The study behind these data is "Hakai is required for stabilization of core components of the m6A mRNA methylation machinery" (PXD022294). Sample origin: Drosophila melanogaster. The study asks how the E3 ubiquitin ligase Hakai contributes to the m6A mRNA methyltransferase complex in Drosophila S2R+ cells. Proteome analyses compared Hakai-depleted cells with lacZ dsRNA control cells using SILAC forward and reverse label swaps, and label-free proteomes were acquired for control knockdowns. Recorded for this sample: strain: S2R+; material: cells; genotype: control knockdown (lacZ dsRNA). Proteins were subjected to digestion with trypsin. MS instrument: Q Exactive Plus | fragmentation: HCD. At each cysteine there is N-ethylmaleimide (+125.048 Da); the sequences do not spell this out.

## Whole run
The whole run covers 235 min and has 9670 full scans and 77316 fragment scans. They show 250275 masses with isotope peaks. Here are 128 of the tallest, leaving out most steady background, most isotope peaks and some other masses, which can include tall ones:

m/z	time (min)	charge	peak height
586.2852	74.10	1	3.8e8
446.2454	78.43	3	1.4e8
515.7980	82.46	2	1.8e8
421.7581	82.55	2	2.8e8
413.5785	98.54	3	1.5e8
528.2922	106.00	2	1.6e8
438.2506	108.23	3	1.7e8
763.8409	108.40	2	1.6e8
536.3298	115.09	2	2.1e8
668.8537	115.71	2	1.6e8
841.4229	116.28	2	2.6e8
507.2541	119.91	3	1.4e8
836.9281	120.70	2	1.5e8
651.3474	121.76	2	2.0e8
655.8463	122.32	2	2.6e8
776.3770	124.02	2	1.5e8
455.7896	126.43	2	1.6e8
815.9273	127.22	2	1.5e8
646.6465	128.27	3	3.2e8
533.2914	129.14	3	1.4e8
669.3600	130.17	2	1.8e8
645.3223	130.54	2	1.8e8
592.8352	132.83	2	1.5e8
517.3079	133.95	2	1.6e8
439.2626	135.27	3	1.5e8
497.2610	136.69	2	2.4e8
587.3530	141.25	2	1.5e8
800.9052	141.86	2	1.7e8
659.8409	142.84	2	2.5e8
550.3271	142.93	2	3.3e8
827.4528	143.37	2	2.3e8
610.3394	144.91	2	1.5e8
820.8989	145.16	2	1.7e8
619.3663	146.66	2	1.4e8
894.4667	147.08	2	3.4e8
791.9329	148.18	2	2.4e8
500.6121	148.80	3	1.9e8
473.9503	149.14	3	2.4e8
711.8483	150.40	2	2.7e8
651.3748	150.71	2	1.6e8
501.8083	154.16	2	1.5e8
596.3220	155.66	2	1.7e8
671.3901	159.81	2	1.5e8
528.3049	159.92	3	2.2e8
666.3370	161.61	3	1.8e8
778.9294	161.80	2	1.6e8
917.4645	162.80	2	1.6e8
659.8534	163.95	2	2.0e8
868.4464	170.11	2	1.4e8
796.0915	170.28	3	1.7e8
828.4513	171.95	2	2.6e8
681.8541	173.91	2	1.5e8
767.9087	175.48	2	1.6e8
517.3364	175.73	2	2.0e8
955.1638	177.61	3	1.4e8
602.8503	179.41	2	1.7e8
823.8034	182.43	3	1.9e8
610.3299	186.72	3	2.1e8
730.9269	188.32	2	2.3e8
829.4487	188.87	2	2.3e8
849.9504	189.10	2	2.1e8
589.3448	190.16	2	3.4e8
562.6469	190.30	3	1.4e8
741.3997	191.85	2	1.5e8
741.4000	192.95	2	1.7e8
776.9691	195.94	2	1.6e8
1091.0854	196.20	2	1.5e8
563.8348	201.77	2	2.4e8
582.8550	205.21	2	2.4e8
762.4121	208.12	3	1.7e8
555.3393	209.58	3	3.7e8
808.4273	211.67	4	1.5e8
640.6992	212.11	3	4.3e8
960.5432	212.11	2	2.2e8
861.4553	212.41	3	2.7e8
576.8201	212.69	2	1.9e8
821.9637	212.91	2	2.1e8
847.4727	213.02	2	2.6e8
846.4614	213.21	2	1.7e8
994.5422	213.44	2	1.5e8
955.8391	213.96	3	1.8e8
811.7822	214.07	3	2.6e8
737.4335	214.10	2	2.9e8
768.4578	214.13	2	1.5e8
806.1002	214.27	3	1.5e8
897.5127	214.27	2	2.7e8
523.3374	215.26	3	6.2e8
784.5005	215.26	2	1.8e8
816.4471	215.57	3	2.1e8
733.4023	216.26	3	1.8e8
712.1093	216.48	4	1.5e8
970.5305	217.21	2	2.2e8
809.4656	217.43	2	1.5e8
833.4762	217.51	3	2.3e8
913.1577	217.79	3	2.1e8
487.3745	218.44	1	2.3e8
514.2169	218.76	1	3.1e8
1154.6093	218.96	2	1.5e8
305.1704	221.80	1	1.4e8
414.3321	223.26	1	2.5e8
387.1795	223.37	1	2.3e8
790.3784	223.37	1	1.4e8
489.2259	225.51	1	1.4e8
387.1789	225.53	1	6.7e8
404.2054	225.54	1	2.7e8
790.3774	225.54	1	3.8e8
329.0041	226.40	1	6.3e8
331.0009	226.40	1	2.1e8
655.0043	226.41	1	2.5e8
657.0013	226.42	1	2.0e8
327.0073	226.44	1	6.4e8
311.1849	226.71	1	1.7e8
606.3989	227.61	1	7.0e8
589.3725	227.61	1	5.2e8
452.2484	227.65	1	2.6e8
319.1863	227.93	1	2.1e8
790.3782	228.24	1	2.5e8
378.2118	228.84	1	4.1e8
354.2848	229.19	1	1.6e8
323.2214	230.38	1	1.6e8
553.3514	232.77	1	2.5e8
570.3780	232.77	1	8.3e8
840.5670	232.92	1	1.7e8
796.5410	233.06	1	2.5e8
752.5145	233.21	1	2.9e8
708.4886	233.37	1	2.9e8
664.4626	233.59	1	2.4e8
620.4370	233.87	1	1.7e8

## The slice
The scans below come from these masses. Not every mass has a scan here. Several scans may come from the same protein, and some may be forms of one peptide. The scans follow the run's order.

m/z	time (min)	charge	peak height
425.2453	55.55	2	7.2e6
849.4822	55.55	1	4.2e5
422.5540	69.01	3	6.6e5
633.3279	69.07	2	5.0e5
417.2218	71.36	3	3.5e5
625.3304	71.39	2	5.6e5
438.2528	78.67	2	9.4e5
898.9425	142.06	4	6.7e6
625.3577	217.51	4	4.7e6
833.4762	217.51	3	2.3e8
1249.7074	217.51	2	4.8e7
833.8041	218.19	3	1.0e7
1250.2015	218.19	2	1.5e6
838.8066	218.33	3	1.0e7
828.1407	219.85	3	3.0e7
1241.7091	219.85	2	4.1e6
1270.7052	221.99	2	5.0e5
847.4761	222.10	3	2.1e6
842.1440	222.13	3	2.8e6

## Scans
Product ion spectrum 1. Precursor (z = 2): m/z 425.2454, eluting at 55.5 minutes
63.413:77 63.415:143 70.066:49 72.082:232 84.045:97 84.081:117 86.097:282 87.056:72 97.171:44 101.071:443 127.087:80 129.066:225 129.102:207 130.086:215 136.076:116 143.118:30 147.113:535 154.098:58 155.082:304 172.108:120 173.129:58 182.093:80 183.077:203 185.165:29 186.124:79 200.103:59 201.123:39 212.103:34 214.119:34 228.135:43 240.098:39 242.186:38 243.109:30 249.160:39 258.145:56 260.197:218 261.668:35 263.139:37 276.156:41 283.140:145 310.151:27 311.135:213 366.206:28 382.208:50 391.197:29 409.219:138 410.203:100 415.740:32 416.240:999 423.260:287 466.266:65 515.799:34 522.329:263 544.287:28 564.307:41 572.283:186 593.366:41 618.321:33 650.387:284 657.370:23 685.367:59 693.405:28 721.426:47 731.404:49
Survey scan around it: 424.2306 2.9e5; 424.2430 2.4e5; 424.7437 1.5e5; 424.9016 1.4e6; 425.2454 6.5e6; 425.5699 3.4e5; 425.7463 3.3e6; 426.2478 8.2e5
Peptide: QAGAVYLK [99%]
Protein: GH01576p (msk, Q86NK4)
Peak identities:
63.413 77 ?
63.415 143 ?
70.066 49 ?
72.082 232 Imm-V
84.045 97 Imm-Q-NH3
84.081 117 Imm-K-NH3
86.097 282 Imm-L/I
87.056 72 ?
97.171 44 ?
101.071 443 a1
127.087 80 ?
129.066 225 int AG
129.102 207 y1-H2O
130.086 215 y1-NH3
136.076 116 Imm-Y
143.118 30 ?
147.113 535 y1
154.098 58 ?
155.082 304 ?
172.108 120 a2
173.129 58 ?
182.093 80 b2-H2O
183.077 203 b2-NH3
185.165 29 ?
186.124 79 ?
200.103 59 b2
201.123 39 ?
212.103 34 ?
214.119 34 ?
228.135 43 int GAV
240.098 39 b3-NH3
242.186 38 y2-H2O
243.109 30 ?
249.160 39 ?
258.145 56 ?
260.197 218 y2
261.668 35 y4^2
263.139 37 int VY
276.156 41 ?
283.140 145 ?
310.151 27 b4-H2O
311.135 213 b4-NH3
366.206 28 ?
382.208 50 ?
391.197 29 int GAVY
409.219 138 b5-H2O
410.203 100 b5-NH3
415.740 32 ?
416.240 999 prec-H2O^2
423.260 287 y3
466.266 65 ?
515.799 34 ?
522.329 263 y4
544.287 28 ?
564.307 41 ?
572.283 186 b6-H2O
593.366 41 y5
618.321 33 ?
650.387 284 y6
657.370 23 ?
685.367 59 b7-H2O
693.405 28 ?
721.426 47 y7
731.404 49 ?

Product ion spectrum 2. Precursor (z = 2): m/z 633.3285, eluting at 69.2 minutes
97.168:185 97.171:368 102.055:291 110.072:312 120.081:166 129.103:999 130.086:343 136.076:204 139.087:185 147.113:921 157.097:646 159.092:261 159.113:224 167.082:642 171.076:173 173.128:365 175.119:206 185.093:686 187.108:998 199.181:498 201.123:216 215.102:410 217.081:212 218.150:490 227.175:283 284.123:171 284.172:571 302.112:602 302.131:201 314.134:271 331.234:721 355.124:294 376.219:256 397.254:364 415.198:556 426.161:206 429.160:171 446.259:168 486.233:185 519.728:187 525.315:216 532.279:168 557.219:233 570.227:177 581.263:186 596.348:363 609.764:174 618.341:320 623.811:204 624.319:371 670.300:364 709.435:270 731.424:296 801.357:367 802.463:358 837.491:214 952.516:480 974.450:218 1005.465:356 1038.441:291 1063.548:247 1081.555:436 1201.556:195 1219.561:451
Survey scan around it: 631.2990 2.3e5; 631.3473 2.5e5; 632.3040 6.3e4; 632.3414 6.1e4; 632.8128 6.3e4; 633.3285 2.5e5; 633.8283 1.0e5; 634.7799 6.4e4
Peptide: [+42.0106]-AAEDQLAQIHK [85%]
Protein: GH01576p (msk, Q86NK4)
Peak identities:
97.168 185 ?
97.171 368 ?
102.055 291 Imm-E
110.072 312 Imm-H
120.081 166 ?
129.103 999 y1-H2O
130.086 343 y1-NH3
136.076 204 ?
139.087 185 ?
147.113 921 y1
157.097 646 a2
159.092 261 ?
159.113 224 ?
167.082 642 b2-H2O
171.076 173 ?
173.128 365 ?
175.119 206 ?
185.093 686 b2
187.108 998 ?
199.181 498 ?
201.123 216 ?
215.102 410 ?
217.081 212 ?
218.150 490 ?
227.175 283 ?
284.123 171 ?
284.172 571 y2
302.112 602 ?
302.131 201 ?
314.134 271 b3
331.234 721 ?
355.124 294 ?
376.219 256 ?
397.254 364 y3
415.198 556 ?
426.161 206 ?
429.160 171 b4
446.259 168 ?
486.233 185 ?
519.728 187 ?
525.315 216 y4
532.279 168 y9-H2O^2
557.219 233 b5
570.227 177 ?
581.263 186 ?
596.348 363 y5
609.764 174 ?
618.341 320 ?
623.811 204 ?
624.319 371 prec-H2O^2
670.300 364 b6
709.435 270 y6
731.424 296 ?
801.357 367 ?
802.463 358 ?
837.491 214 y7
952.516 480 y8
974.450 218 ?
1005.465 356 ?
1038.441 291 ?
1063.548 247 y9-H2O
1081.555 436 y9
1201.556 195 ?
1219.561 451 ?

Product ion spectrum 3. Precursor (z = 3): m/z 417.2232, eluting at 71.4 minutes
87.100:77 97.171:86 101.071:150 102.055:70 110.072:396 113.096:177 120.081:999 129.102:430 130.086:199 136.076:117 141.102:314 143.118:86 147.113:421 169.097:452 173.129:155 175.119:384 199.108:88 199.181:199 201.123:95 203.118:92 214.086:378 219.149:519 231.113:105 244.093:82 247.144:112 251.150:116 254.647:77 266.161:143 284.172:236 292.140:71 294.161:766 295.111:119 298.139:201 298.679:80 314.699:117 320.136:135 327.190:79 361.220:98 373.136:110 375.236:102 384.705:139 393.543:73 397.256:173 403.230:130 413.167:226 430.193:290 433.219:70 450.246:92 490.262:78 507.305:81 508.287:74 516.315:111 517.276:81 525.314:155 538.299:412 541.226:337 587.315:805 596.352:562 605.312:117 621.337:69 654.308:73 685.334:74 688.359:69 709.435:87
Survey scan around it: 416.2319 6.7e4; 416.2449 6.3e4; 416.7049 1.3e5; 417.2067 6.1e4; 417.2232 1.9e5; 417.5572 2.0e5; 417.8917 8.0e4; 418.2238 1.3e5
Against scan 2, this peptide measures about 15.99 Da lighter. The peaks in common include scan 2's y1, y2, y3, y4, y5 and y6. Moved by the same mass: scan 2's b2 to 169.097, b3 to 298.139, b4 to 413.167, b5 to 541.226, b6 to 654.308.
Peptide: [+26.0157]-AAEDQLAQIHK [90%]
Protein: GH01576p (msk, Q86NK4)
Peak identities:
87.100 77 ?
97.171 86 ?
101.071 150 Imm-Q
102.055 70 Imm-E
110.072 396 Imm-H
113.096 177 ?
120.081 999 ?
129.102 430 y1-H2O
130.086 199 y1-NH3
136.076 117 ?
141.102 314 a2
143.118 86 ?
147.113 421 y1
169.097 452 b2
173.129 155 ?
175.119 384 ?
199.108 88 ?
199.181 199 ?
201.123 95 ?
203.118 92 ?
214.086 378 ?
219.149 519 ?
231.113 105 ?
244.093 82 ?
247.144 112 ?
251.150 116 ?
254.647 77 y4-NH3^2
266.161 143 y2-H2O
284.172 236 y2
292.140 71 ?
294.161 766 ?
295.111 119 ?
298.139 201 b3
298.679 80 y5^2
314.699 117 ?
320.136 135 ?
327.190 79 ?
361.220 98 ?
373.136 110 int EDQ
375.236 102 ?
384.705 139 ?
393.543 73 ?
397.256 173 y3
403.230 130 ?
413.167 226 b4
430.193 290 ?
433.219 70 ?
450.246 92 int AQIH
490.262 78 ?
507.305 81 y4-H2O
508.287 74 y4-NH3
516.315 111 ?
517.276 81 ?
525.314 155 y4
538.299 412 ?
541.226 337 b5
587.315 805 ?
596.352 562 y5
605.312 117 ?
621.337 69 ?
654.308 73 b6
685.334 74 ?
688.359 69 ?
709.435 87 y6

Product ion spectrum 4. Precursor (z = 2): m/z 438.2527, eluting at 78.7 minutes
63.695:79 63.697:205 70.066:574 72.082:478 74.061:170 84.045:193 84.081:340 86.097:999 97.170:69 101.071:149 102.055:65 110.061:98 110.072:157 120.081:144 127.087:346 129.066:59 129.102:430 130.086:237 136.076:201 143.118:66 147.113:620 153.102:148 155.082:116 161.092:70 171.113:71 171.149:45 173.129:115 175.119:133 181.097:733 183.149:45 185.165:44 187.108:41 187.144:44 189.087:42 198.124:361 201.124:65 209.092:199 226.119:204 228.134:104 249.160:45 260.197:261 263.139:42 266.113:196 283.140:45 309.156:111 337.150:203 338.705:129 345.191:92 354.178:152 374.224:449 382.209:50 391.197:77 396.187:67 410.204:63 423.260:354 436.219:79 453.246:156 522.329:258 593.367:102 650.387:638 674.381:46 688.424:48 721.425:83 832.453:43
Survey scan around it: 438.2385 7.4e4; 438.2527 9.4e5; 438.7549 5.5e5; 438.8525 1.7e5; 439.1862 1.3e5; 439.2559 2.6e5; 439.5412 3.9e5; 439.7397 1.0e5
Against scan 1, the neutral mass is about 26.01 Da heavier. Recurring here: that scan's y1, y2, y3, y4, y5, y6 and y7. Moved by the same mass: that scan's b2 to 226.119.
Peptide: [+26.0157]-QAGAVYLK [85%]
Protein: GH01576p (msk, Q86NK4)
Peak identities:
63.695 79 ?
63.697 205 ?
70.066 574 ?
72.082 478 Imm-V
74.061 170 ?
84.045 193 Imm-Q-NH3
84.081 340 Imm-K-NH3
86.097 999 Imm-L/I
97.170 69 ?
101.071 149 Imm-Q
102.055 65 ?
110.061 98 ?
110.072 157 ?
120.081 144 ?
127.087 346 a1
129.066 59 int AG
129.102 430 y1-H2O
130.086 237 y1-NH3
136.076 201 Imm-Y
143.118 66 int AV-CO
147.113 620 y1
153.102 148 ?
155.082 116 b1
161.092 70 ?
171.113 71 int AV
171.149 45 ?
173.129 115 ?
175.119 133 ?
181.097 733 ?
183.149 45 ?
185.165 44 ?
187.108 41 ?
187.144 44 ?
189.087 42 ?
198.124 361 a2
201.124 65 ?
209.092 199 b2-NH3
226.119 204 b2
228.134 104 int GAV
249.160 45 ?
260.197 261 y2
263.139 42 int VY
266.113 196 b3-NH3
283.140 45 b3
309.156 111 ?
337.150 203 b4-NH3
338.705 129 ?
345.191 92 ?
354.178 152 b4
374.224 449 ?
382.209 50 ?
391.197 77 int GAVY
396.187 67 ?
410.204 63 ?
423.260 354 y3
436.219 79 b5-NH3
453.246 156 b5
522.329 258 y4
593.367 102 y5
650.387 638 y6
674.381 46 ?
688.424 48 ?
721.425 83 y7
832.453 43 ?

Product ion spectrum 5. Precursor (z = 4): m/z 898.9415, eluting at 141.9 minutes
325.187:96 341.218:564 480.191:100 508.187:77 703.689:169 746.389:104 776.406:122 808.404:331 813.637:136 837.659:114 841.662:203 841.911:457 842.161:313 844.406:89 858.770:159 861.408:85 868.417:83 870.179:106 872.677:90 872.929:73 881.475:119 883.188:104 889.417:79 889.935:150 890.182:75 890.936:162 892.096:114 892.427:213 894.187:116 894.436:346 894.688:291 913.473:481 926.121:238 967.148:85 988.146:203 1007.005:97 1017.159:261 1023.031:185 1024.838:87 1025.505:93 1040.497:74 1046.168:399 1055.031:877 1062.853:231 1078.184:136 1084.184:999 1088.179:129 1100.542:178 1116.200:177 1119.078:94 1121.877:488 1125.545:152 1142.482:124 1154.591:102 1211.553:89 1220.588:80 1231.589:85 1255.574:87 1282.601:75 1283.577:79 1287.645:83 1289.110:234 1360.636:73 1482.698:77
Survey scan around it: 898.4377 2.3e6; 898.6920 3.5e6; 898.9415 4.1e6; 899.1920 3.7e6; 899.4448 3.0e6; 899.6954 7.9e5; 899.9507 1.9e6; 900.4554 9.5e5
Peptide: NLINSSWSDHEAKPGEPIPFSIHEQDRAM[+15.9949]IR with an M+2 precursor [85%]
Protein: GH01576p (msk, Q86NK4)
Peak identities:
325.187 96 ?
341.218 564 b3
480.191 100 ?
508.187 77 ?
703.689 169 y18^3
746.389 104 y19^3
776.406 122 y13-CH4SO^2
808.404 331 y13^2
813.637 136 ?
837.659 114 ?
841.662 203 y29^4
841.911 457 y29^4+i
842.161 313 y29^4+2i
844.406 89 ?
858.770 159 y22^3
861.408 85 ?
868.417 83 ?
870.179 106 ?
872.677 90 ?
872.929 73 ?
881.475 119 y15-CH4SO^2
883.188 104 ?
889.417 79 ?
889.935 150 ?
890.182 75 ?
890.936 162 ?
892.096 114 ?
892.427 213 ?
894.187 116 prec-NH3^4
894.436 346 prec-NH3^4+i
894.688 291 prec-NH3^4+2i
913.473 481 y15^2
926.121 238 y24^3
967.148 85 ?
988.146 203 y25^3
1007.005 97 ?
1017.159 261 y26^3
1023.031 185 y18-CH4SO^2
1024.838 87 ?
1025.505 93 ?
1040.497 74 ?
1046.168 399 y27^3
1055.031 877 y18^2
1062.853 231 ?
1078.184 136 ?
1084.184 999 y28^3
1088.179 129 ?
1100.542 178 ?
1116.200 177 ?
1119.078 94 y19^2
1121.877 488 y29^3
1125.545 152 ?
1142.482 124 ?
1154.591 102 y20^2
1211.553 89 ?
1220.588 80 ?
1231.589 85 ?
1255.574 87 a11
1282.601 75 ?
1283.577 79 b11
1287.645 83 y22^2
1289.110 234 ?
1360.636 73 ?
1482.698 77 b13

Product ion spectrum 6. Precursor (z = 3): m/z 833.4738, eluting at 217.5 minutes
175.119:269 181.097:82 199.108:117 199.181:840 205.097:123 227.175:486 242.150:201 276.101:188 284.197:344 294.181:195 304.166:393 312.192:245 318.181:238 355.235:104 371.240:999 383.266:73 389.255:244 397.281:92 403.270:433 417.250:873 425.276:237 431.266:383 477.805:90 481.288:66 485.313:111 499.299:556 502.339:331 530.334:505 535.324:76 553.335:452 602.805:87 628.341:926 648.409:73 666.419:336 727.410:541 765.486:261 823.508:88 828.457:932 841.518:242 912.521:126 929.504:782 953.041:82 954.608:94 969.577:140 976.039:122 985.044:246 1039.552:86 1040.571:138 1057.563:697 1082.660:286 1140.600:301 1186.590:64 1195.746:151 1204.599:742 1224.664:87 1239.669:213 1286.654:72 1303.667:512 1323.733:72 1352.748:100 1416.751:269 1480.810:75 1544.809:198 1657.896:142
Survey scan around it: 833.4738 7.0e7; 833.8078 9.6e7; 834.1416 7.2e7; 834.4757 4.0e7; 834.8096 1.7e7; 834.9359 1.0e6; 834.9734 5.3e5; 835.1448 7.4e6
Peptide: IIGFVPTILQIVM[+15.9949]QTTVEQPVR [99%]
Protein: GH01576p (msk, Q86NK4)
Peak identities:
175.119 269 y1
181.097 82 int PT-H2O
199.108 117 int PT
199.181 840 a2
205.097 123 int GF
227.175 486 b2
242.150 201 int LQ
276.101 188 int M[+15.9949]Q
284.197 344 b3
294.181 195 int PTI-H2O
304.166 393 int GFV
312.192 245 int PTI
318.181 238 int IGF
355.235 104 int ILQ
371.240 999 y3
383.266 73 ?
389.255 244 ?
397.281 92 ?
403.270 433 a4
417.250 873 int IGFV
425.276 237 int PTIL
431.266 383 b4
477.805 90 ?
481.288 66 y4-H2O
485.313 111 ?
499.299 556 y4
502.339 331 a5
530.334 505 b5
535.324 76 ?
553.335 452 int PTILQ
602.805 87 y10^2
628.341 926 y5
648.409 73 ?
666.419 336 int PTILQI
727.410 541 y6
765.486 261 ?
823.508 88 b8-H2O
828.457 932 y7
841.518 242 b8
912.521 126 ?
929.504 782 y8
953.041 82 y17-CH4SO^2
954.608 94 b9
969.577 140 ?
976.039 122 y17-H2O^2
985.044 246 y17^2
1039.552 86 y9-H2O
1040.571 138 ?
1057.563 697 y9
1082.660 286 b10
1140.600 301 y10-CH4SO
1186.590 64 y10-H2O
1195.746 151 b11
1204.599 742 y10
1224.664 87 ?
1239.669 213 y11-CH4SO
1286.654 72 ?
1303.667 512 y11
1323.733 72 ?
1352.748 100 y12-CH4SO
1416.751 269 y12
1480.810 75 y13-CH4SO
1544.809 198 y13
1657.896 142 y14

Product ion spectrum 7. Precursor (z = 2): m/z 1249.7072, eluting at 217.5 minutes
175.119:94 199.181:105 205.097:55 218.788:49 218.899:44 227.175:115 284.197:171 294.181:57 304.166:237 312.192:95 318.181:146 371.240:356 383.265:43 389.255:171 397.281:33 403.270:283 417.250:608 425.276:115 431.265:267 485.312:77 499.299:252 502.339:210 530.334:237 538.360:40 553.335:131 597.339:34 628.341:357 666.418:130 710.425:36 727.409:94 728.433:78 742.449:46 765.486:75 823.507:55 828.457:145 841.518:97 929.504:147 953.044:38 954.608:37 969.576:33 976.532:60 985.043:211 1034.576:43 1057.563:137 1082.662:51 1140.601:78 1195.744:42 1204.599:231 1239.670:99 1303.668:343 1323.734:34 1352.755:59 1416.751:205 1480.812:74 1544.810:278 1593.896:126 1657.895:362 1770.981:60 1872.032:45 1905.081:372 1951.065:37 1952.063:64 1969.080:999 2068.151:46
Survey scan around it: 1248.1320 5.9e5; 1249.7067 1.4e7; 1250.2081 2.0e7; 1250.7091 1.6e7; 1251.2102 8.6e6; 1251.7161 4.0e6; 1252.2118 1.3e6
The same neutral mass as scan 6, in a different charge state and at about the same time. Shared peaks include scan 6's y8, y9, y10, y11, y12, y13, y14 and y17^2.
Peptide: IIGFVPTILQIVM[+15.9949]QTTVEQPVR [99%]
Protein: GH01576p (msk, Q86NK4)
Peak identities:
175.119 94 y1
199.181 105 a2
205.097 55 int GF
218.788 49 ?
218.899 44 ?
227.175 115 b2
284.197 171 b3
294.181 57 int PTI-H2O
304.166 237 int GFV
312.192 95 int PTI
318.181 146 int IGF
371.240 356 y3
383.265 43 ?
389.255 171 ?
397.281 33 ?
403.270 283 a4
417.250 608 int IGFV
425.276 115 int PTIL
431.265 267 b4
485.312 77 ?
499.299 252 y4
502.339 210 a5
530.334 237 b5
538.360 40 ?
553.335 131 int PTILQ
597.339 34 ?
628.341 357 y5
666.418 130 int PTILQI
710.425 36 b7-H2O
727.409 94 y6
728.433 78 b7
742.449 46 ?
765.486 75 ?
823.507 55 b8-H2O
828.457 145 y7
841.518 97 b8
929.504 147 y8
953.044 38 y17-CH4SO^2
954.608 37 b9
969.576 33 ?
976.532 60 y17-NH3^2
985.043 211 y17^2
1034.576 43 y18^2
1057.563 137 y9
1082.662 51 b10
1140.601 78 y10-CH4SO
1195.744 42 b11
1204.599 231 y10
1239.670 99 y11-CH4SO
1303.668 343 y11
1323.734 34 ?
1352.755 59 y12-CH4SO
1416.751 205 y12
1480.812 74 y13-CH4SO
1544.810 278 y13
1593.896 126 y14-CH4SO
1657.895 362 y14
1770.981 60 y15
1872.032 45 y16
1905.081 372 y17-CH4SO
1951.065 37 y17-H2O
1952.063 64 y17-NH3
1969.080 999 y17
2068.151 46 y18

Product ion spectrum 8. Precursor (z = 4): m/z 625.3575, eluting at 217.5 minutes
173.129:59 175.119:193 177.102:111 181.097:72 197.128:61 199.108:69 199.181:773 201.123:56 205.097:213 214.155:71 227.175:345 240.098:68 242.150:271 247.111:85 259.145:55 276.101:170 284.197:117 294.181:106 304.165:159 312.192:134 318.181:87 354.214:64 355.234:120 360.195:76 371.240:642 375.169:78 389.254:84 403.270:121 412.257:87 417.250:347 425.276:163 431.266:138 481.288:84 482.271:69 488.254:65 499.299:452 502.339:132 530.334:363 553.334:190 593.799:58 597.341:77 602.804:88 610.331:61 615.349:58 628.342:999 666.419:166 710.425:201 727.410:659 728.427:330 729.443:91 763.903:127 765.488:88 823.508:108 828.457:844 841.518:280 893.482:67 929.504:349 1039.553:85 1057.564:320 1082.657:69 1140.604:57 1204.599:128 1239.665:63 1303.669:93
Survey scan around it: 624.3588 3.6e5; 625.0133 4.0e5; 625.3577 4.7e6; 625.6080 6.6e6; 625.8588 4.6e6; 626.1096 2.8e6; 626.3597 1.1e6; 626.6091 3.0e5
The same neutral mass as scan 7, at another charge and at about the same time. Recurring here: scan 7's y4, y5, y6, y7, y8, y9, y10 and y11.
Peptide: IIGFVPTILQIVM[+15.9949]QTTVEQPVR [99%]
Protein: GH01576p (msk, Q86NK4)
Peak identities:
173.129 59 int TV-CO
175.119 193 y1
177.102 111 int GF-CO
181.097 72 int PT-H2O
197.128 61 int VP
199.108 69 int PT
199.181 773 a2
201.123 56 int TV
205.097 213 int GF
214.155 71 int LQ-CO
227.175 345 b2
240.098 68 ?
242.150 271 int LQ
247.111 85 int VM[+15.9949]
259.145 55 ?
276.101 170 int M[+15.9949]Q
284.197 117 b3
294.181 106 int PTI-H2O
304.165 159 int GFV
312.192 134 int PTI
318.181 87 int IGF
354.214 64 y3-NH3
355.234 120 int ILQ
360.195 76 int IVM[+15.9949]
371.240 642 y3
375.169 78 int VM[+15.9949]Q
389.254 84 ?
403.270 121 a4
412.257 87 ?
417.250 347 int IGFV
425.276 163 int PTIL
431.266 138 b4
481.288 84 y4-H2O
482.271 69 y4-NH3
488.254 65 int QIVM[+15.9949]
499.299 452 y4
502.339 132 a5
530.334 363 b5
553.334 190 int PTILQ
593.799 58 y10-H2O^2
597.341 77 ?
602.804 88 y10^2
610.331 61 y5-H2O
615.349 58 ?
628.342 999 y5
666.419 166 int PTILQI
710.425 201 b7-H2O
727.410 659 y6
728.427 330 b7
729.443 91 ?
763.903 127 y13-H2O^2
765.488 88 ?
823.508 108 b8-H2O
828.457 844 y7
841.518 280 b8
893.482 67 ?
929.504 349 y8
1039.553 85 y9-H2O
1057.564 320 y9
1082.657 69 b10
1140.604 57 y10-CH4SO
1204.599 128 y10
1239.665 63 y11-CH4SO
1303.669 93 y11

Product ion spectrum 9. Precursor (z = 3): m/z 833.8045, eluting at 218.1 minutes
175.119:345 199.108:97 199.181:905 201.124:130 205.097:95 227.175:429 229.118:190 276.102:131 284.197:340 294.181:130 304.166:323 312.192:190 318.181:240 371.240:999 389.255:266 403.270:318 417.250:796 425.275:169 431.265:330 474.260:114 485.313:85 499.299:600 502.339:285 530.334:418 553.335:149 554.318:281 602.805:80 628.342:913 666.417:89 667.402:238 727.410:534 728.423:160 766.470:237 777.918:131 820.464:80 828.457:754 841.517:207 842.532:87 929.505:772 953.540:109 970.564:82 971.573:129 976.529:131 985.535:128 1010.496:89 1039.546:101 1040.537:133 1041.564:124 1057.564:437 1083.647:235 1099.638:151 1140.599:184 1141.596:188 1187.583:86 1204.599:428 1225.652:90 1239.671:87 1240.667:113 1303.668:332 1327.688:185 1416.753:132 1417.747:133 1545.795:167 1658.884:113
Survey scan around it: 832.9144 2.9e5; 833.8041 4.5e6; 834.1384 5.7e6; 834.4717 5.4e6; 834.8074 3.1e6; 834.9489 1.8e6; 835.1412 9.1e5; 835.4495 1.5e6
Relative to scan 8, the neutral mass is about 0.99 Da heavier. Shared peaks include scan 8's y5, y6, y7, y8, y9, y10, y10^2 and y11. Moved by the same mass: that scan's b10 to 1083.647.
Peptide: IIGFVPTILQ[+0.9840]IVM[+15.9949]QTTVEQPVR [99%]
Protein: GH01576p (msk, Q86NK4)
Peak identities:
175.119 345 y1
199.108 97 int PT
199.181 905 a2
201.124 130 int TV
205.097 95 int GF
227.175 429 b2
229.118 190 int VE
276.102 131 int M[+15.9949]Q
284.197 340 b3
294.181 130 int PTI-H2O
304.166 323 int GFV
312.192 190 int PTI
318.181 240 int IGF
371.240 999 y3
389.255 266 ?
403.270 318 a4
417.250 796 int IGFV
425.275 169 int PTIL
431.265 330 b4
474.260 114 ?
485.313 85 ?
499.299 600 y4
502.339 285 a5
530.334 418 b5
553.335 149 ?
554.318 281 int PTILQ[+0.9840]
602.805 80 y10^2
628.342 913 y5
666.417 89 ?
667.402 238 int PTILQ[+0.9840]I
727.410 534 y6
728.423 160 ?
766.470 237 ?
777.918 131 ?
820.464 80 ?
828.457 754 y7
841.517 207 b8
842.532 87 ?
929.505 772 y8
953.540 109 y17-CH4SO^2
970.564 82 ?
971.573 129 ?
976.529 131 y17-H2O^2
985.535 128 y17^2
1010.496 89 ?
1039.546 101 y9-H2O
1040.537 133 y9-NH3
1041.564 124 ?
1057.564 437 y9
1083.647 235 b10
1099.638 151 ?
1140.599 184 y10-CH4SO
1141.596 188 y10-CH4SO+i
1187.583 86 y10-NH3
1204.599 428 y10
1225.652 90 ?
1239.671 87 y11-CH4SO
1240.667 113 y11-CH4SO+i
1303.668 332 y11
1327.688 185 ?
1416.753 132 y12
1417.747 133 y12+i
1545.795 167 y13
1658.884 113 y14

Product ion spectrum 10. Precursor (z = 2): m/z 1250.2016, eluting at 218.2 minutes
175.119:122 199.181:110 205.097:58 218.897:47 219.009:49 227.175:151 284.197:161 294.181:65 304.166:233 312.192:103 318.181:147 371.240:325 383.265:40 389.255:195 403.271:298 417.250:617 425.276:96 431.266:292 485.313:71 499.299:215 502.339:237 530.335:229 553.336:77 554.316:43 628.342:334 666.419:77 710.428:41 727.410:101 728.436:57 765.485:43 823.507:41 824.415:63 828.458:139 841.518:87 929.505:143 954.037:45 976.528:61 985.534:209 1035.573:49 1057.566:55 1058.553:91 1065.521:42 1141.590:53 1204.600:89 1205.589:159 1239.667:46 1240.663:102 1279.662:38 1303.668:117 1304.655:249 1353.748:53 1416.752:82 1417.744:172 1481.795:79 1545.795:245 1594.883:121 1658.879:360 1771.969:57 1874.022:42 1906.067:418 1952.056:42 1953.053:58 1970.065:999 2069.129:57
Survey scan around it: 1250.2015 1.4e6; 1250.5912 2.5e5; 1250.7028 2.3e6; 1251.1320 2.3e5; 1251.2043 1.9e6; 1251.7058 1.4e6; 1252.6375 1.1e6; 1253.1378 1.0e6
Same neutral mass as scan 9, in a different charge state and at about the same time. A modification may sit on another residue here, which would move the fragments between the two sites. The peaks in common include that scan's y4, y5, y6, y7, y8, y13, y14 and y17^2.
Peptide: IIGFVPTILQIVM[+15.9949]Q[+0.9840]TTVEQPVR [70%]; else IIGFVPTILQ[+0.9840]IVM[+15.9949]QTTVEQPVR [25%]
The fragments leave the site open.
Protein: GH01576p (msk, Q86NK4)
Peak identities, taking the likeliest candidate:
175.119 122 y1
199.181 110 a2
205.097 58 int GF
218.897 47 ?
219.009 49 ?
227.175 151 b2
284.197 161 b3
294.181 65 int PTI-H2O
304.166 233 int GFV
312.192 103 int PTI
318.181 147 int IGF
371.240 325 y3
383.265 40 ?
389.255 195 ?
403.271 298 a4
417.250 617 int IGFV
425.276 96 int PTIL
431.266 292 b4
485.313 71 ?
499.299 215 y4
502.339 237 a5
530.335 229 b5
553.336 77 int PTILQ
554.316 43 ?
628.342 334 y5
666.419 77 int PTILQI
710.428 41 b7-H2O
727.410 101 y6
728.436 57 b7
765.485 43 ?
823.507 41 b8-H2O
824.415 63 ?
828.458 139 y7
841.518 87 b8
929.505 143 y8
954.037 45 ?
976.528 61 y17-H2O^2
985.534 209 y17^2
1035.573 49 ?
1057.566 55 ?
1058.553 91 y9
1065.521 42 ?
1141.590 53 y10-CH4SO
1204.600 89 ?
1205.589 159 y10
1239.667 46 ?
1240.663 102 ?
1279.662 38 ?
1303.668 117 ?
1304.655 249 y11
1353.748 53 ?
1416.752 82 ?
1417.744 172 y12
1481.795 79 y13-CH4SO
1545.795 245 y13
1594.883 121 y14-CH4SO
1658.879 360 y14
1771.969 57 y15
1874.022 42 ?
1906.067 418 y17-CH4SO
1952.056 42 y17-H2O
1953.053 58 y17-NH3
1970.065 999 y17
2069.129 57 y18

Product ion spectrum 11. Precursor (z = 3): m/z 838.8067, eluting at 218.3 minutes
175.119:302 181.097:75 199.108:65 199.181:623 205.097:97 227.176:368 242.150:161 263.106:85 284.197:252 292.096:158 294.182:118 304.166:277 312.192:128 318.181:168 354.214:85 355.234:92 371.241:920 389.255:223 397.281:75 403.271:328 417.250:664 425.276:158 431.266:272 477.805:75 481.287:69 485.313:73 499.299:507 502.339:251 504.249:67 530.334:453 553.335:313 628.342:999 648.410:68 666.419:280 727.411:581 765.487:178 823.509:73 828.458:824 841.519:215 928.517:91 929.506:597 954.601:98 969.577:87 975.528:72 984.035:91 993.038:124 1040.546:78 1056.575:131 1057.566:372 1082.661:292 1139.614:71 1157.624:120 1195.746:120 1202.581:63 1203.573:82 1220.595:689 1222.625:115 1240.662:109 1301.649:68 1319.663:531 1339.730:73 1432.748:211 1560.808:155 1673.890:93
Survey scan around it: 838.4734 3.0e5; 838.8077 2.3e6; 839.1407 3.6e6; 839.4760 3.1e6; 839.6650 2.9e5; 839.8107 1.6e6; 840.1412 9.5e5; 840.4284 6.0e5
Compared with scan 8, this peptide measures about 16.00 Da heavier. The peaks in common include scan 8's y1, y3, y4, y5, y6, y7, y8 and y9. Moved by the same mass: that scan's y10 to 1220.595, y11 to 1319.663.
Peptide: IIGFVPTILQIVM[+31.9898]QTTVEQPVR [90%]
Protein: GH01576p (msk, Q86NK4)
Peak identities:
175.119 302 y1
181.097 75 int PT-H2O
199.108 65 int PT
199.181 623 a2
205.097 97 int GF
227.176 368 b2
242.150 161 int LQ
263.106 85 int VM[+31.9898]
284.197 252 b3
292.096 158 int M[+31.9898]Q
294.182 118 int PTI-H2O
304.166 277 int GFV
312.192 128 int PTI
318.181 168 int IGF
354.214 85 y3-NH3
355.234 92 int ILQ
371.241 920 y3
389.255 223 ?
397.281 75 ?
403.271 328 a4
417.250 664 int IGFV
425.276 158 int PTIL
431.266 272 b4
477.805 75 ?
481.287 69 y4-H2O
485.313 73 ?
499.299 507 y4
502.339 251 a5
504.249 67 int QIVM[+31.9898]
530.334 453 b5
553.335 313 int PTILQ
628.342 999 y5
648.410 68 ?
666.419 280 int PTILQI
727.411 581 y6
765.487 178 ?
823.509 73 b8-H2O
828.458 824 y7
841.519 215 b8
928.517 91 ?
929.506 597 y8
954.601 98 b9
969.577 87 ?
975.528 72 ?
984.035 91 y17-H2O^2
993.038 124 y17^2
1040.546 78 y9-NH3
1056.575 131 ?
1057.566 372 y9
1082.661 292 b10
1139.614 71 ?
1157.624 120 ?
1195.746 120 b11
1202.581 63 y10-H2O
1203.573 82 y10-NH3
1220.595 689 y10
1222.625 115 ?
1240.662 109 ?
1301.649 68 y11-H2O
1319.663 531 y11
1339.730 73 ?
1432.748 211 y12
1560.808 155 y13
1673.890 93 y14

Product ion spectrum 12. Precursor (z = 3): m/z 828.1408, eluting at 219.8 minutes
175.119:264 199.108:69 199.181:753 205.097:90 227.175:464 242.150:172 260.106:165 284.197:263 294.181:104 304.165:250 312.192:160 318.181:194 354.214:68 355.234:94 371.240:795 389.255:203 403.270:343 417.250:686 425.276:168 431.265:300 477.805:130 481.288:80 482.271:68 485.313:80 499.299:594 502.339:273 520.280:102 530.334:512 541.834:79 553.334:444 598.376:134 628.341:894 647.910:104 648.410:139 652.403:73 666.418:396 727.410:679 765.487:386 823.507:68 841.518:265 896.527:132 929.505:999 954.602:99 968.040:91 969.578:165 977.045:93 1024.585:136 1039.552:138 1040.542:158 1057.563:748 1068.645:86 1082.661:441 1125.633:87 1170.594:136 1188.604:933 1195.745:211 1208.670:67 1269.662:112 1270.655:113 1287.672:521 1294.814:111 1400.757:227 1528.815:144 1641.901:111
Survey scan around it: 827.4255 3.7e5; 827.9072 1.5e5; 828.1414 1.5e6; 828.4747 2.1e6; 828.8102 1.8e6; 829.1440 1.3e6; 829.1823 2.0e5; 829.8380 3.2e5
Against scan 6, the neutral mass is about 16.00 Da lighter. The peaks in common include that scan's b11, y1, y3, y4, y5, y6, y8 and y9. Moved by the same mass: that scan's y10 to 1188.604, y11 to 1287.672, y12 to 1400.757, y13 to 1528.815, y14 to 1641.901.
Peptide: IIGFVPTILQIVMQTTVEQPVR [99%]
Protein: GH01576p (msk, Q86NK4)
Peak identities:
175.119 264 y1
199.108 69 int PT
199.181 753 a2
205.097 90 int GF
227.175 464 b2
242.150 172 int LQ
260.106 165 int MQ
284.197 263 b3
294.181 104 int PTI-H2O
304.165 250 int GFV
312.192 160 int PTI
318.181 194 int IGF
354.214 68 y3-NH3
355.234 94 int ILQ
371.240 795 y3
389.255 203 ?
403.270 343 a4
417.250 686 int IGFV
425.276 168 int PTIL
431.265 300 b4
477.805 130 ?
481.288 80 y4-H2O
482.271 68 y4-NH3
485.313 80 ?
499.299 594 y4
502.339 273 a5
520.280 102 y9-H2O^2
530.334 512 b5
541.834 79 ?
553.334 444 int PTILQ
598.376 134 ?
628.341 894 y5
647.910 104 ?
648.410 139 ?
652.403 73 ?
666.418 396 int PTILQI
727.410 679 y6
765.487 386 ?
823.507 68 b8-H2O
841.518 265 b8
896.527 132 ?
929.505 999 y8
954.602 99 b9
968.040 91 y17-H2O^2
969.578 165 ?
977.045 93 y17^2
1024.585 136 ?
1039.552 138 y9-H2O
1040.542 158 y9-NH3
1057.563 748 y9
1068.645 86 ?
1082.661 441 b10
1125.633 87 ?
1170.594 136 y10-H2O
1188.604 933 y10
1195.745 211 b11
1208.670 67 ?
1269.662 112 y11-H2O
1270.655 113 y11-NH3
1287.672 521 y11
1294.814 111 b12
1400.757 227 y12
1528.815 144 y13
1641.901 111 y14

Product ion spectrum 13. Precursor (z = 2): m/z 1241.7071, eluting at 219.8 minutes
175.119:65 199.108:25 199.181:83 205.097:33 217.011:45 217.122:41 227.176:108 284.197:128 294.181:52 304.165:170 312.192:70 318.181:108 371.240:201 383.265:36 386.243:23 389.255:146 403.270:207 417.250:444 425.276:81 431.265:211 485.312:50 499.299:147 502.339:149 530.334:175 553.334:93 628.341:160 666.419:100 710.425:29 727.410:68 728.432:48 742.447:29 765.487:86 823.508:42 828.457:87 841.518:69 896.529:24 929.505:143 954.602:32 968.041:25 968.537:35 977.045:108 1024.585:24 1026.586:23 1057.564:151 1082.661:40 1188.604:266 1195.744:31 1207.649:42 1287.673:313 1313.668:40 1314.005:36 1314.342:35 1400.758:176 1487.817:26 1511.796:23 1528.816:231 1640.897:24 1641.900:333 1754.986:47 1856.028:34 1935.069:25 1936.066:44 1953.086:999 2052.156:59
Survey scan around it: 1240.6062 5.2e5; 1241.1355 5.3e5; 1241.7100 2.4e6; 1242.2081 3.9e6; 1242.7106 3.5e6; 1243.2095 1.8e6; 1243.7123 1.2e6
The same neutral mass as scan 12, at another charge and at about the same time. Recurring here: scan 12's y8, y9, y10, y11, y12, y13, y14 and y17^2.
Peptide: IIGFVPTILQIVMQTTVEQPVR [99%]
Protein: GH01576p (msk, Q86NK4)
Peak identities:
175.119 65 y1
199.108 25 int PT
199.181 83 a2
205.097 33 int GF
217.011 45 ?
217.122 41 ?
227.176 108 b2
284.197 128 b3
294.181 52 int PTI-H2O
304.165 170 int GFV
312.192 70 int PTI
318.181 108 int IGF
371.240 201 y3
383.265 36 ?
386.243 23 ?
389.255 146 ?
403.270 207 a4
417.250 444 int IGFV
425.276 81 int PTIL
431.265 211 b4
485.312 50 ?
499.299 147 y4
502.339 149 a5
530.334 175 b5
553.334 93 int PTILQ
628.341 160 y5
666.419 100 int PTILQI
710.425 29 b7-H2O
727.410 68 y6
728.432 48 b7
742.447 29 ?
765.487 86 ?
823.508 42 b8-H2O
828.457 87 y7
841.518 69 b8
896.529 24 ?
929.505 143 y8
954.602 32 b9
968.041 25 y17-H2O^2
968.537 35 y17-NH3^2
977.045 108 y17^2
1024.585 24 ?
1026.586 23 y18^2
1057.564 151 y9
1082.661 40 b10
1188.604 266 y10
1195.744 31 b11
1207.649 42 ?
1287.673 313 y11
1313.668 40 ?
1314.005 36 ?
1314.342 35 ?
1400.758 176 y12
1487.817 26 ?
1511.796 23 y13-NH3
1528.816 231 y13
1640.897 24 ?
1641.900 333 y14
1754.986 47 y15
1856.028 34 y16
1935.069 25 y17-H2O
1936.066 44 y17-NH3
1953.086 999 y17
2052.156 59 y18

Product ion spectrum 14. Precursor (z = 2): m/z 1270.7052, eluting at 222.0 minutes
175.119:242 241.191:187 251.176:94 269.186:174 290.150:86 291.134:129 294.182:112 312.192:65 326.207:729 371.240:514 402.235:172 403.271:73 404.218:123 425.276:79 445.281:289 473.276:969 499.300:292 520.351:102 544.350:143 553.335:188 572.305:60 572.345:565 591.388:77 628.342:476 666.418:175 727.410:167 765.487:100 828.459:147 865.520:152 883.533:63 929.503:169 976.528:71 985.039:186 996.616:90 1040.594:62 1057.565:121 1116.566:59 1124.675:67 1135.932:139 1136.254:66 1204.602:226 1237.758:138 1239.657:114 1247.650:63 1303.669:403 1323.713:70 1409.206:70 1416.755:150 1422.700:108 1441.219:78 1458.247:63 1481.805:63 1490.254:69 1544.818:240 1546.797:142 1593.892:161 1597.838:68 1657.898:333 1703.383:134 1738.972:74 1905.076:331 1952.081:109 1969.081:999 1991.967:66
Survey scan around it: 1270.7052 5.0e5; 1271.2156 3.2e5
Compared with scan 8, this peptide measures about 41.99 Da heavier. Shared peaks include that scan's y4, y5, y6, y7, y8, y9, y10 and y11. Moved by the same mass: that scan's b8 to 883.533, b10 to 1124.675.
Peptide: [+42.0106]-IIGFVPTILQIVM[+15.9949]QTTVEQPVR [90%]
Protein: GH01576p (msk, Q86NK4)
Peak identities:
175.119 242 y1
241.191 187 a2
251.176 94 b2-H2O
269.186 174 b2
290.150 86 ?
291.134 129 ?
294.182 112 int PTI-H2O
312.192 65 int PTI
326.207 729 b3
371.240 514 y3
402.235 172 ?
403.271 73 ?
404.218 123 ?
425.276 79 int PTIL
445.281 289 a4
473.276 969 b4
499.300 292 y4
520.351 102 ?
544.350 143 a5
553.335 188 int PTILQ
572.305 60 ?
572.345 565 b5
591.388 77 ?
628.342 476 y5
666.418 175 int PTILQI
727.410 167 y6
765.487 100 ?
828.459 147 y7
865.520 152 b8-H2O
883.533 63 b8
929.503 169 y8
976.528 71 y17-NH3^2
985.039 186 y17^2
996.616 90 b9
1040.594 62 ?
1057.565 121 y9
1116.566 59 ?
1124.675 67 b10
1135.932 139 ?
1136.254 66 ?
1204.602 226 y10
1237.758 138 b11
1239.657 114 ?
1247.650 63 ?
1303.669 403 y11
1323.713 70 ?
1409.206 70 ?
1416.755 150 y12
1422.700 108 ?
1441.219 78 ?
1458.247 63 ?
1481.805 63 ?
1490.254 69 ?
1544.818 240 y13
1546.797 142 ?
1593.892 161 y14-CH4SO
1597.838 68 ?
1657.898 333 y14
1703.383 134 ?
1738.972 74 ?
1905.076 331 y17-CH4SO
1952.081 109 ?
1969.081 999 y17
1991.967 66 ?

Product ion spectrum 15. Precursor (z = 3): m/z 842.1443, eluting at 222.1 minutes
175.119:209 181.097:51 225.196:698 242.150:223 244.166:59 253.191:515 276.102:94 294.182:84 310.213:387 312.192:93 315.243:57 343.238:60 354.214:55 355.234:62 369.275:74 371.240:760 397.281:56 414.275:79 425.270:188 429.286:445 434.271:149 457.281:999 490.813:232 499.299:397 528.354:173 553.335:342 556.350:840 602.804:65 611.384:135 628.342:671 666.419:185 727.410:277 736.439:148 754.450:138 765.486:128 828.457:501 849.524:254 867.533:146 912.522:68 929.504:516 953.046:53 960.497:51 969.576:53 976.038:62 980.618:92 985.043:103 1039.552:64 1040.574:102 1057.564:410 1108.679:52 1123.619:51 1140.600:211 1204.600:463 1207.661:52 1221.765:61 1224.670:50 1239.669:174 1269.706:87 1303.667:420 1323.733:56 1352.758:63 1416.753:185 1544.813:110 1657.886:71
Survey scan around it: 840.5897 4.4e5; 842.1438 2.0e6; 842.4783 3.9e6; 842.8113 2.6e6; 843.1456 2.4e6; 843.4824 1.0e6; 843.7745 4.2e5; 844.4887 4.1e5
Relative to scan 8, the neutral mass is about 26.01 Da heavier. Shared peaks include that scan's y5, y6, y7, y8, y9, y10, y10^2 and y11. Shifted by that mass: that scan's b2 to 253.191, b3 to 310.213, b4 to 457.281, b5 to 556.350, b7 to 754.450.
Peptide: [+26.0157]-IIGFVPTILQIVM[+15.9949]QTTVEQPVR [60%]
Protein: GH01576p (msk, Q86NK4), if the peptide is right
Peak identities:
175.119 209 y1
181.097 51 ?
225.196 698 a2
242.150 223 int LQ
244.166 59 ?
253.191 515 b2
276.102 94 int M[+15.9949]Q
294.182 84 int PTI-H2O
310.213 387 b3
312.192 93 int PTI
315.243 57 ?
343.238 60 ?
354.214 55 y3-NH3
355.234 62 int ILQ
369.275 74 ?
371.240 760 y3
397.281 56 ?
414.275 79 ?
425.270 188 ?
429.286 445 a4
434.271 149 ?
457.281 999 b4
490.813 232 ?
499.299 397 y4
528.354 173 a5
553.335 342 int PTILQ
556.350 840 b5
602.804 65 y10^2
611.384 135 ?
628.342 671 y5
666.419 185 int PTILQI
727.410 277 y6
736.439 148 b7-H2O
754.450 138 b7
765.486 128 ?
828.457 501 y7
849.524 254 b8-H2O
867.533 146 b8
912.522 68 ?
929.504 516 y8
953.046 53 y17-CH4SO^2
960.497 51 ?
969.576 53 ?
976.038 62 y17-H2O^2
980.618 92 b9
985.043 103 y17^2
1039.552 64 y9-H2O
1040.574 102 ?
1057.564 410 y9
1108.679 52 b10
1123.619 51 ?
1140.600 211 y10-CH4SO
1204.600 463 y10
1207.661 52 ?
1221.765 61 b11
1224.670 50 ?
1239.669 174 y11-CH4SO
1269.706 87 ?
1303.667 420 y11
1323.733 56 ?
1352.758 63 y12-CH4SO
1416.753 185 y12
1544.813 110 y13
1657.886 71 y14

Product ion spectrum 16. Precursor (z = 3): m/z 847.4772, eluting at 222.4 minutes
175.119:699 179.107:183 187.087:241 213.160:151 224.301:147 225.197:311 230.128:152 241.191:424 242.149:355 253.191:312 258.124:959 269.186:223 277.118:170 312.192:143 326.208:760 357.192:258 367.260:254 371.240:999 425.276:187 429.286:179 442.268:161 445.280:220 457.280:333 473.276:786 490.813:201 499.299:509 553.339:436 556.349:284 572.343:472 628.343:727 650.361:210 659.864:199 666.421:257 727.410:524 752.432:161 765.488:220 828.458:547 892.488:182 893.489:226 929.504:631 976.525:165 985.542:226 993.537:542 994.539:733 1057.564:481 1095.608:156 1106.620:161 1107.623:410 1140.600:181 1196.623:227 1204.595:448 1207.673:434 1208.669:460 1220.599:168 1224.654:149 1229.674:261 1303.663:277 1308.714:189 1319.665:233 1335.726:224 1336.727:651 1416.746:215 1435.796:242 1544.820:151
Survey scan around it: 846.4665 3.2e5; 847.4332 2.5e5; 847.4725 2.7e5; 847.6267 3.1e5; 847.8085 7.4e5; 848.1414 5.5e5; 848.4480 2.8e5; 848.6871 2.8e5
The same neutral mass as scan 14, in a different charge state and at about the same time. Recurring here: that scan's y6, y7, y8, y9, y10, y11, y12 and y13.
Peptide: [+42.0106]-IIGFVPTILQIVM[+15.9949]QTTVEQPVR [85%]
Protein: GH01576p (msk, Q86NK4)
Peak identities:
175.119 699 y1
179.107 183 ?
187.087 241 ?
213.160 151 int IV
224.301 147 ?
225.197 311 ?
230.128 152 ?
241.191 424 a2
242.149 355 int LQ
253.191 312 ?
258.124 959 ?
269.186 223 b2
277.118 170 ?
312.192 143 int PTI
326.208 760 b3
357.192 258 ?
367.260 254 ?
371.240 999 y3
425.276 187 int PTIL
429.286 179 ?
442.268 161 ?
445.280 220 a4
457.280 333 ?
473.276 786 b4
490.813 201 ?
499.299 509 y4
553.339 436 int PTILQ
556.349 284 ?
572.343 472 b5
628.343 727 y5
650.361 210 ?
659.864 199 ?
666.421 257 int PTILQI
727.410 524 y6
752.432 161 b7-H2O
765.488 220 ?
828.458 547 y7
892.488 182 ?
893.489 226 ?
929.504 631 y8
976.525 165 y17-NH3^2
985.542 226 ?
993.537 542 ?
994.539 733 ?
1057.564 481 y9
1095.608 156 ?
1106.620 161 ?
1107.623 410 ?
1140.600 181 y10-CH4SO
1196.623 227 ?
1204.595 448 y10
1207.673 434 ?
1208.669 460 ?
1220.599 168 ?
1224.654 149 ?
1229.674 261 ?
1303.663 277 y11
1308.714 189 ?
1319.665 233 ?
1335.726 224 ?
1336.727 651 ?
1416.746 215 y12
1435.796 242 ?
1544.820 151 y13

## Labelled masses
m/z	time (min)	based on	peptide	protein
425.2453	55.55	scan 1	QAGAVYLK	msk
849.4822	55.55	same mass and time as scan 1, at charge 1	QAGAVYLK	msk
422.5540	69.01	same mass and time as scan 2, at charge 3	[+42.0106]-AAEDQLAQIHK	msk
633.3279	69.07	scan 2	[+42.0106]-AAEDQLAQIHK	msk
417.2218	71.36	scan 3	[+26.0157]-AAEDQLAQIHK	msk
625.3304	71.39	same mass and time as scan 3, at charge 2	[+26.0157]-AAEDQLAQIHK	msk
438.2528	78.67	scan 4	[+26.0157]-QAGAVYLK	msk
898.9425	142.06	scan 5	NLINSSWSDHEAKPGEPIPFSIHEQDRAM[+15.9949]IR with an M+2 precursor	msk
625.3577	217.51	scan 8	IIGFVPTILQIVM[+15.9949]QTTVEQPVR	msk
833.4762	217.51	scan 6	IIGFVPTILQIVM[+15.9949]QTTVEQPVR	msk
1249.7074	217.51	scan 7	IIGFVPTILQIVM[+15.9949]QTTVEQPVR	msk
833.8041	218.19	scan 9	IIGFVPTILQ[+0.9840]IVM[+15.9949]QTTVEQPVR	msk
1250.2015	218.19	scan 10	IIGFVPTILQIVM[+15.9949]Q[+0.9840]TTVEQPVR (site uncertain)	msk
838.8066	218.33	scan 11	IIGFVPTILQIVM[+31.9898]QTTVEQPVR	msk
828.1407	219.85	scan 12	IIGFVPTILQIVMQTTVEQPVR	msk
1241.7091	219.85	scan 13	IIGFVPTILQIVMQTTVEQPVR	msk
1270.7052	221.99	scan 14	[+42.0106]-IIGFVPTILQIVM[+15.9949]QTTVEQPVR	msk
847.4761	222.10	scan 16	[+42.0106]-IIGFVPTILQIVM[+15.9949]QTTVEQPVR	msk
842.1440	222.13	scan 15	[+26.0157]-IIGFVPTILQIVM[+15.9949]QTTVEQPVR (uncertain)	msk, if the peptide is right

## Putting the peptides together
- Scans 1, 2, 3, 4, 5, 6, 7, 8, 9, 10, 11, 12, 13, 14 and 16: 4 peptides of GH01576p (msk, Q86NK4). These scans cover residues 23-94 of its 1049 residues. Scan 15 may belong here too.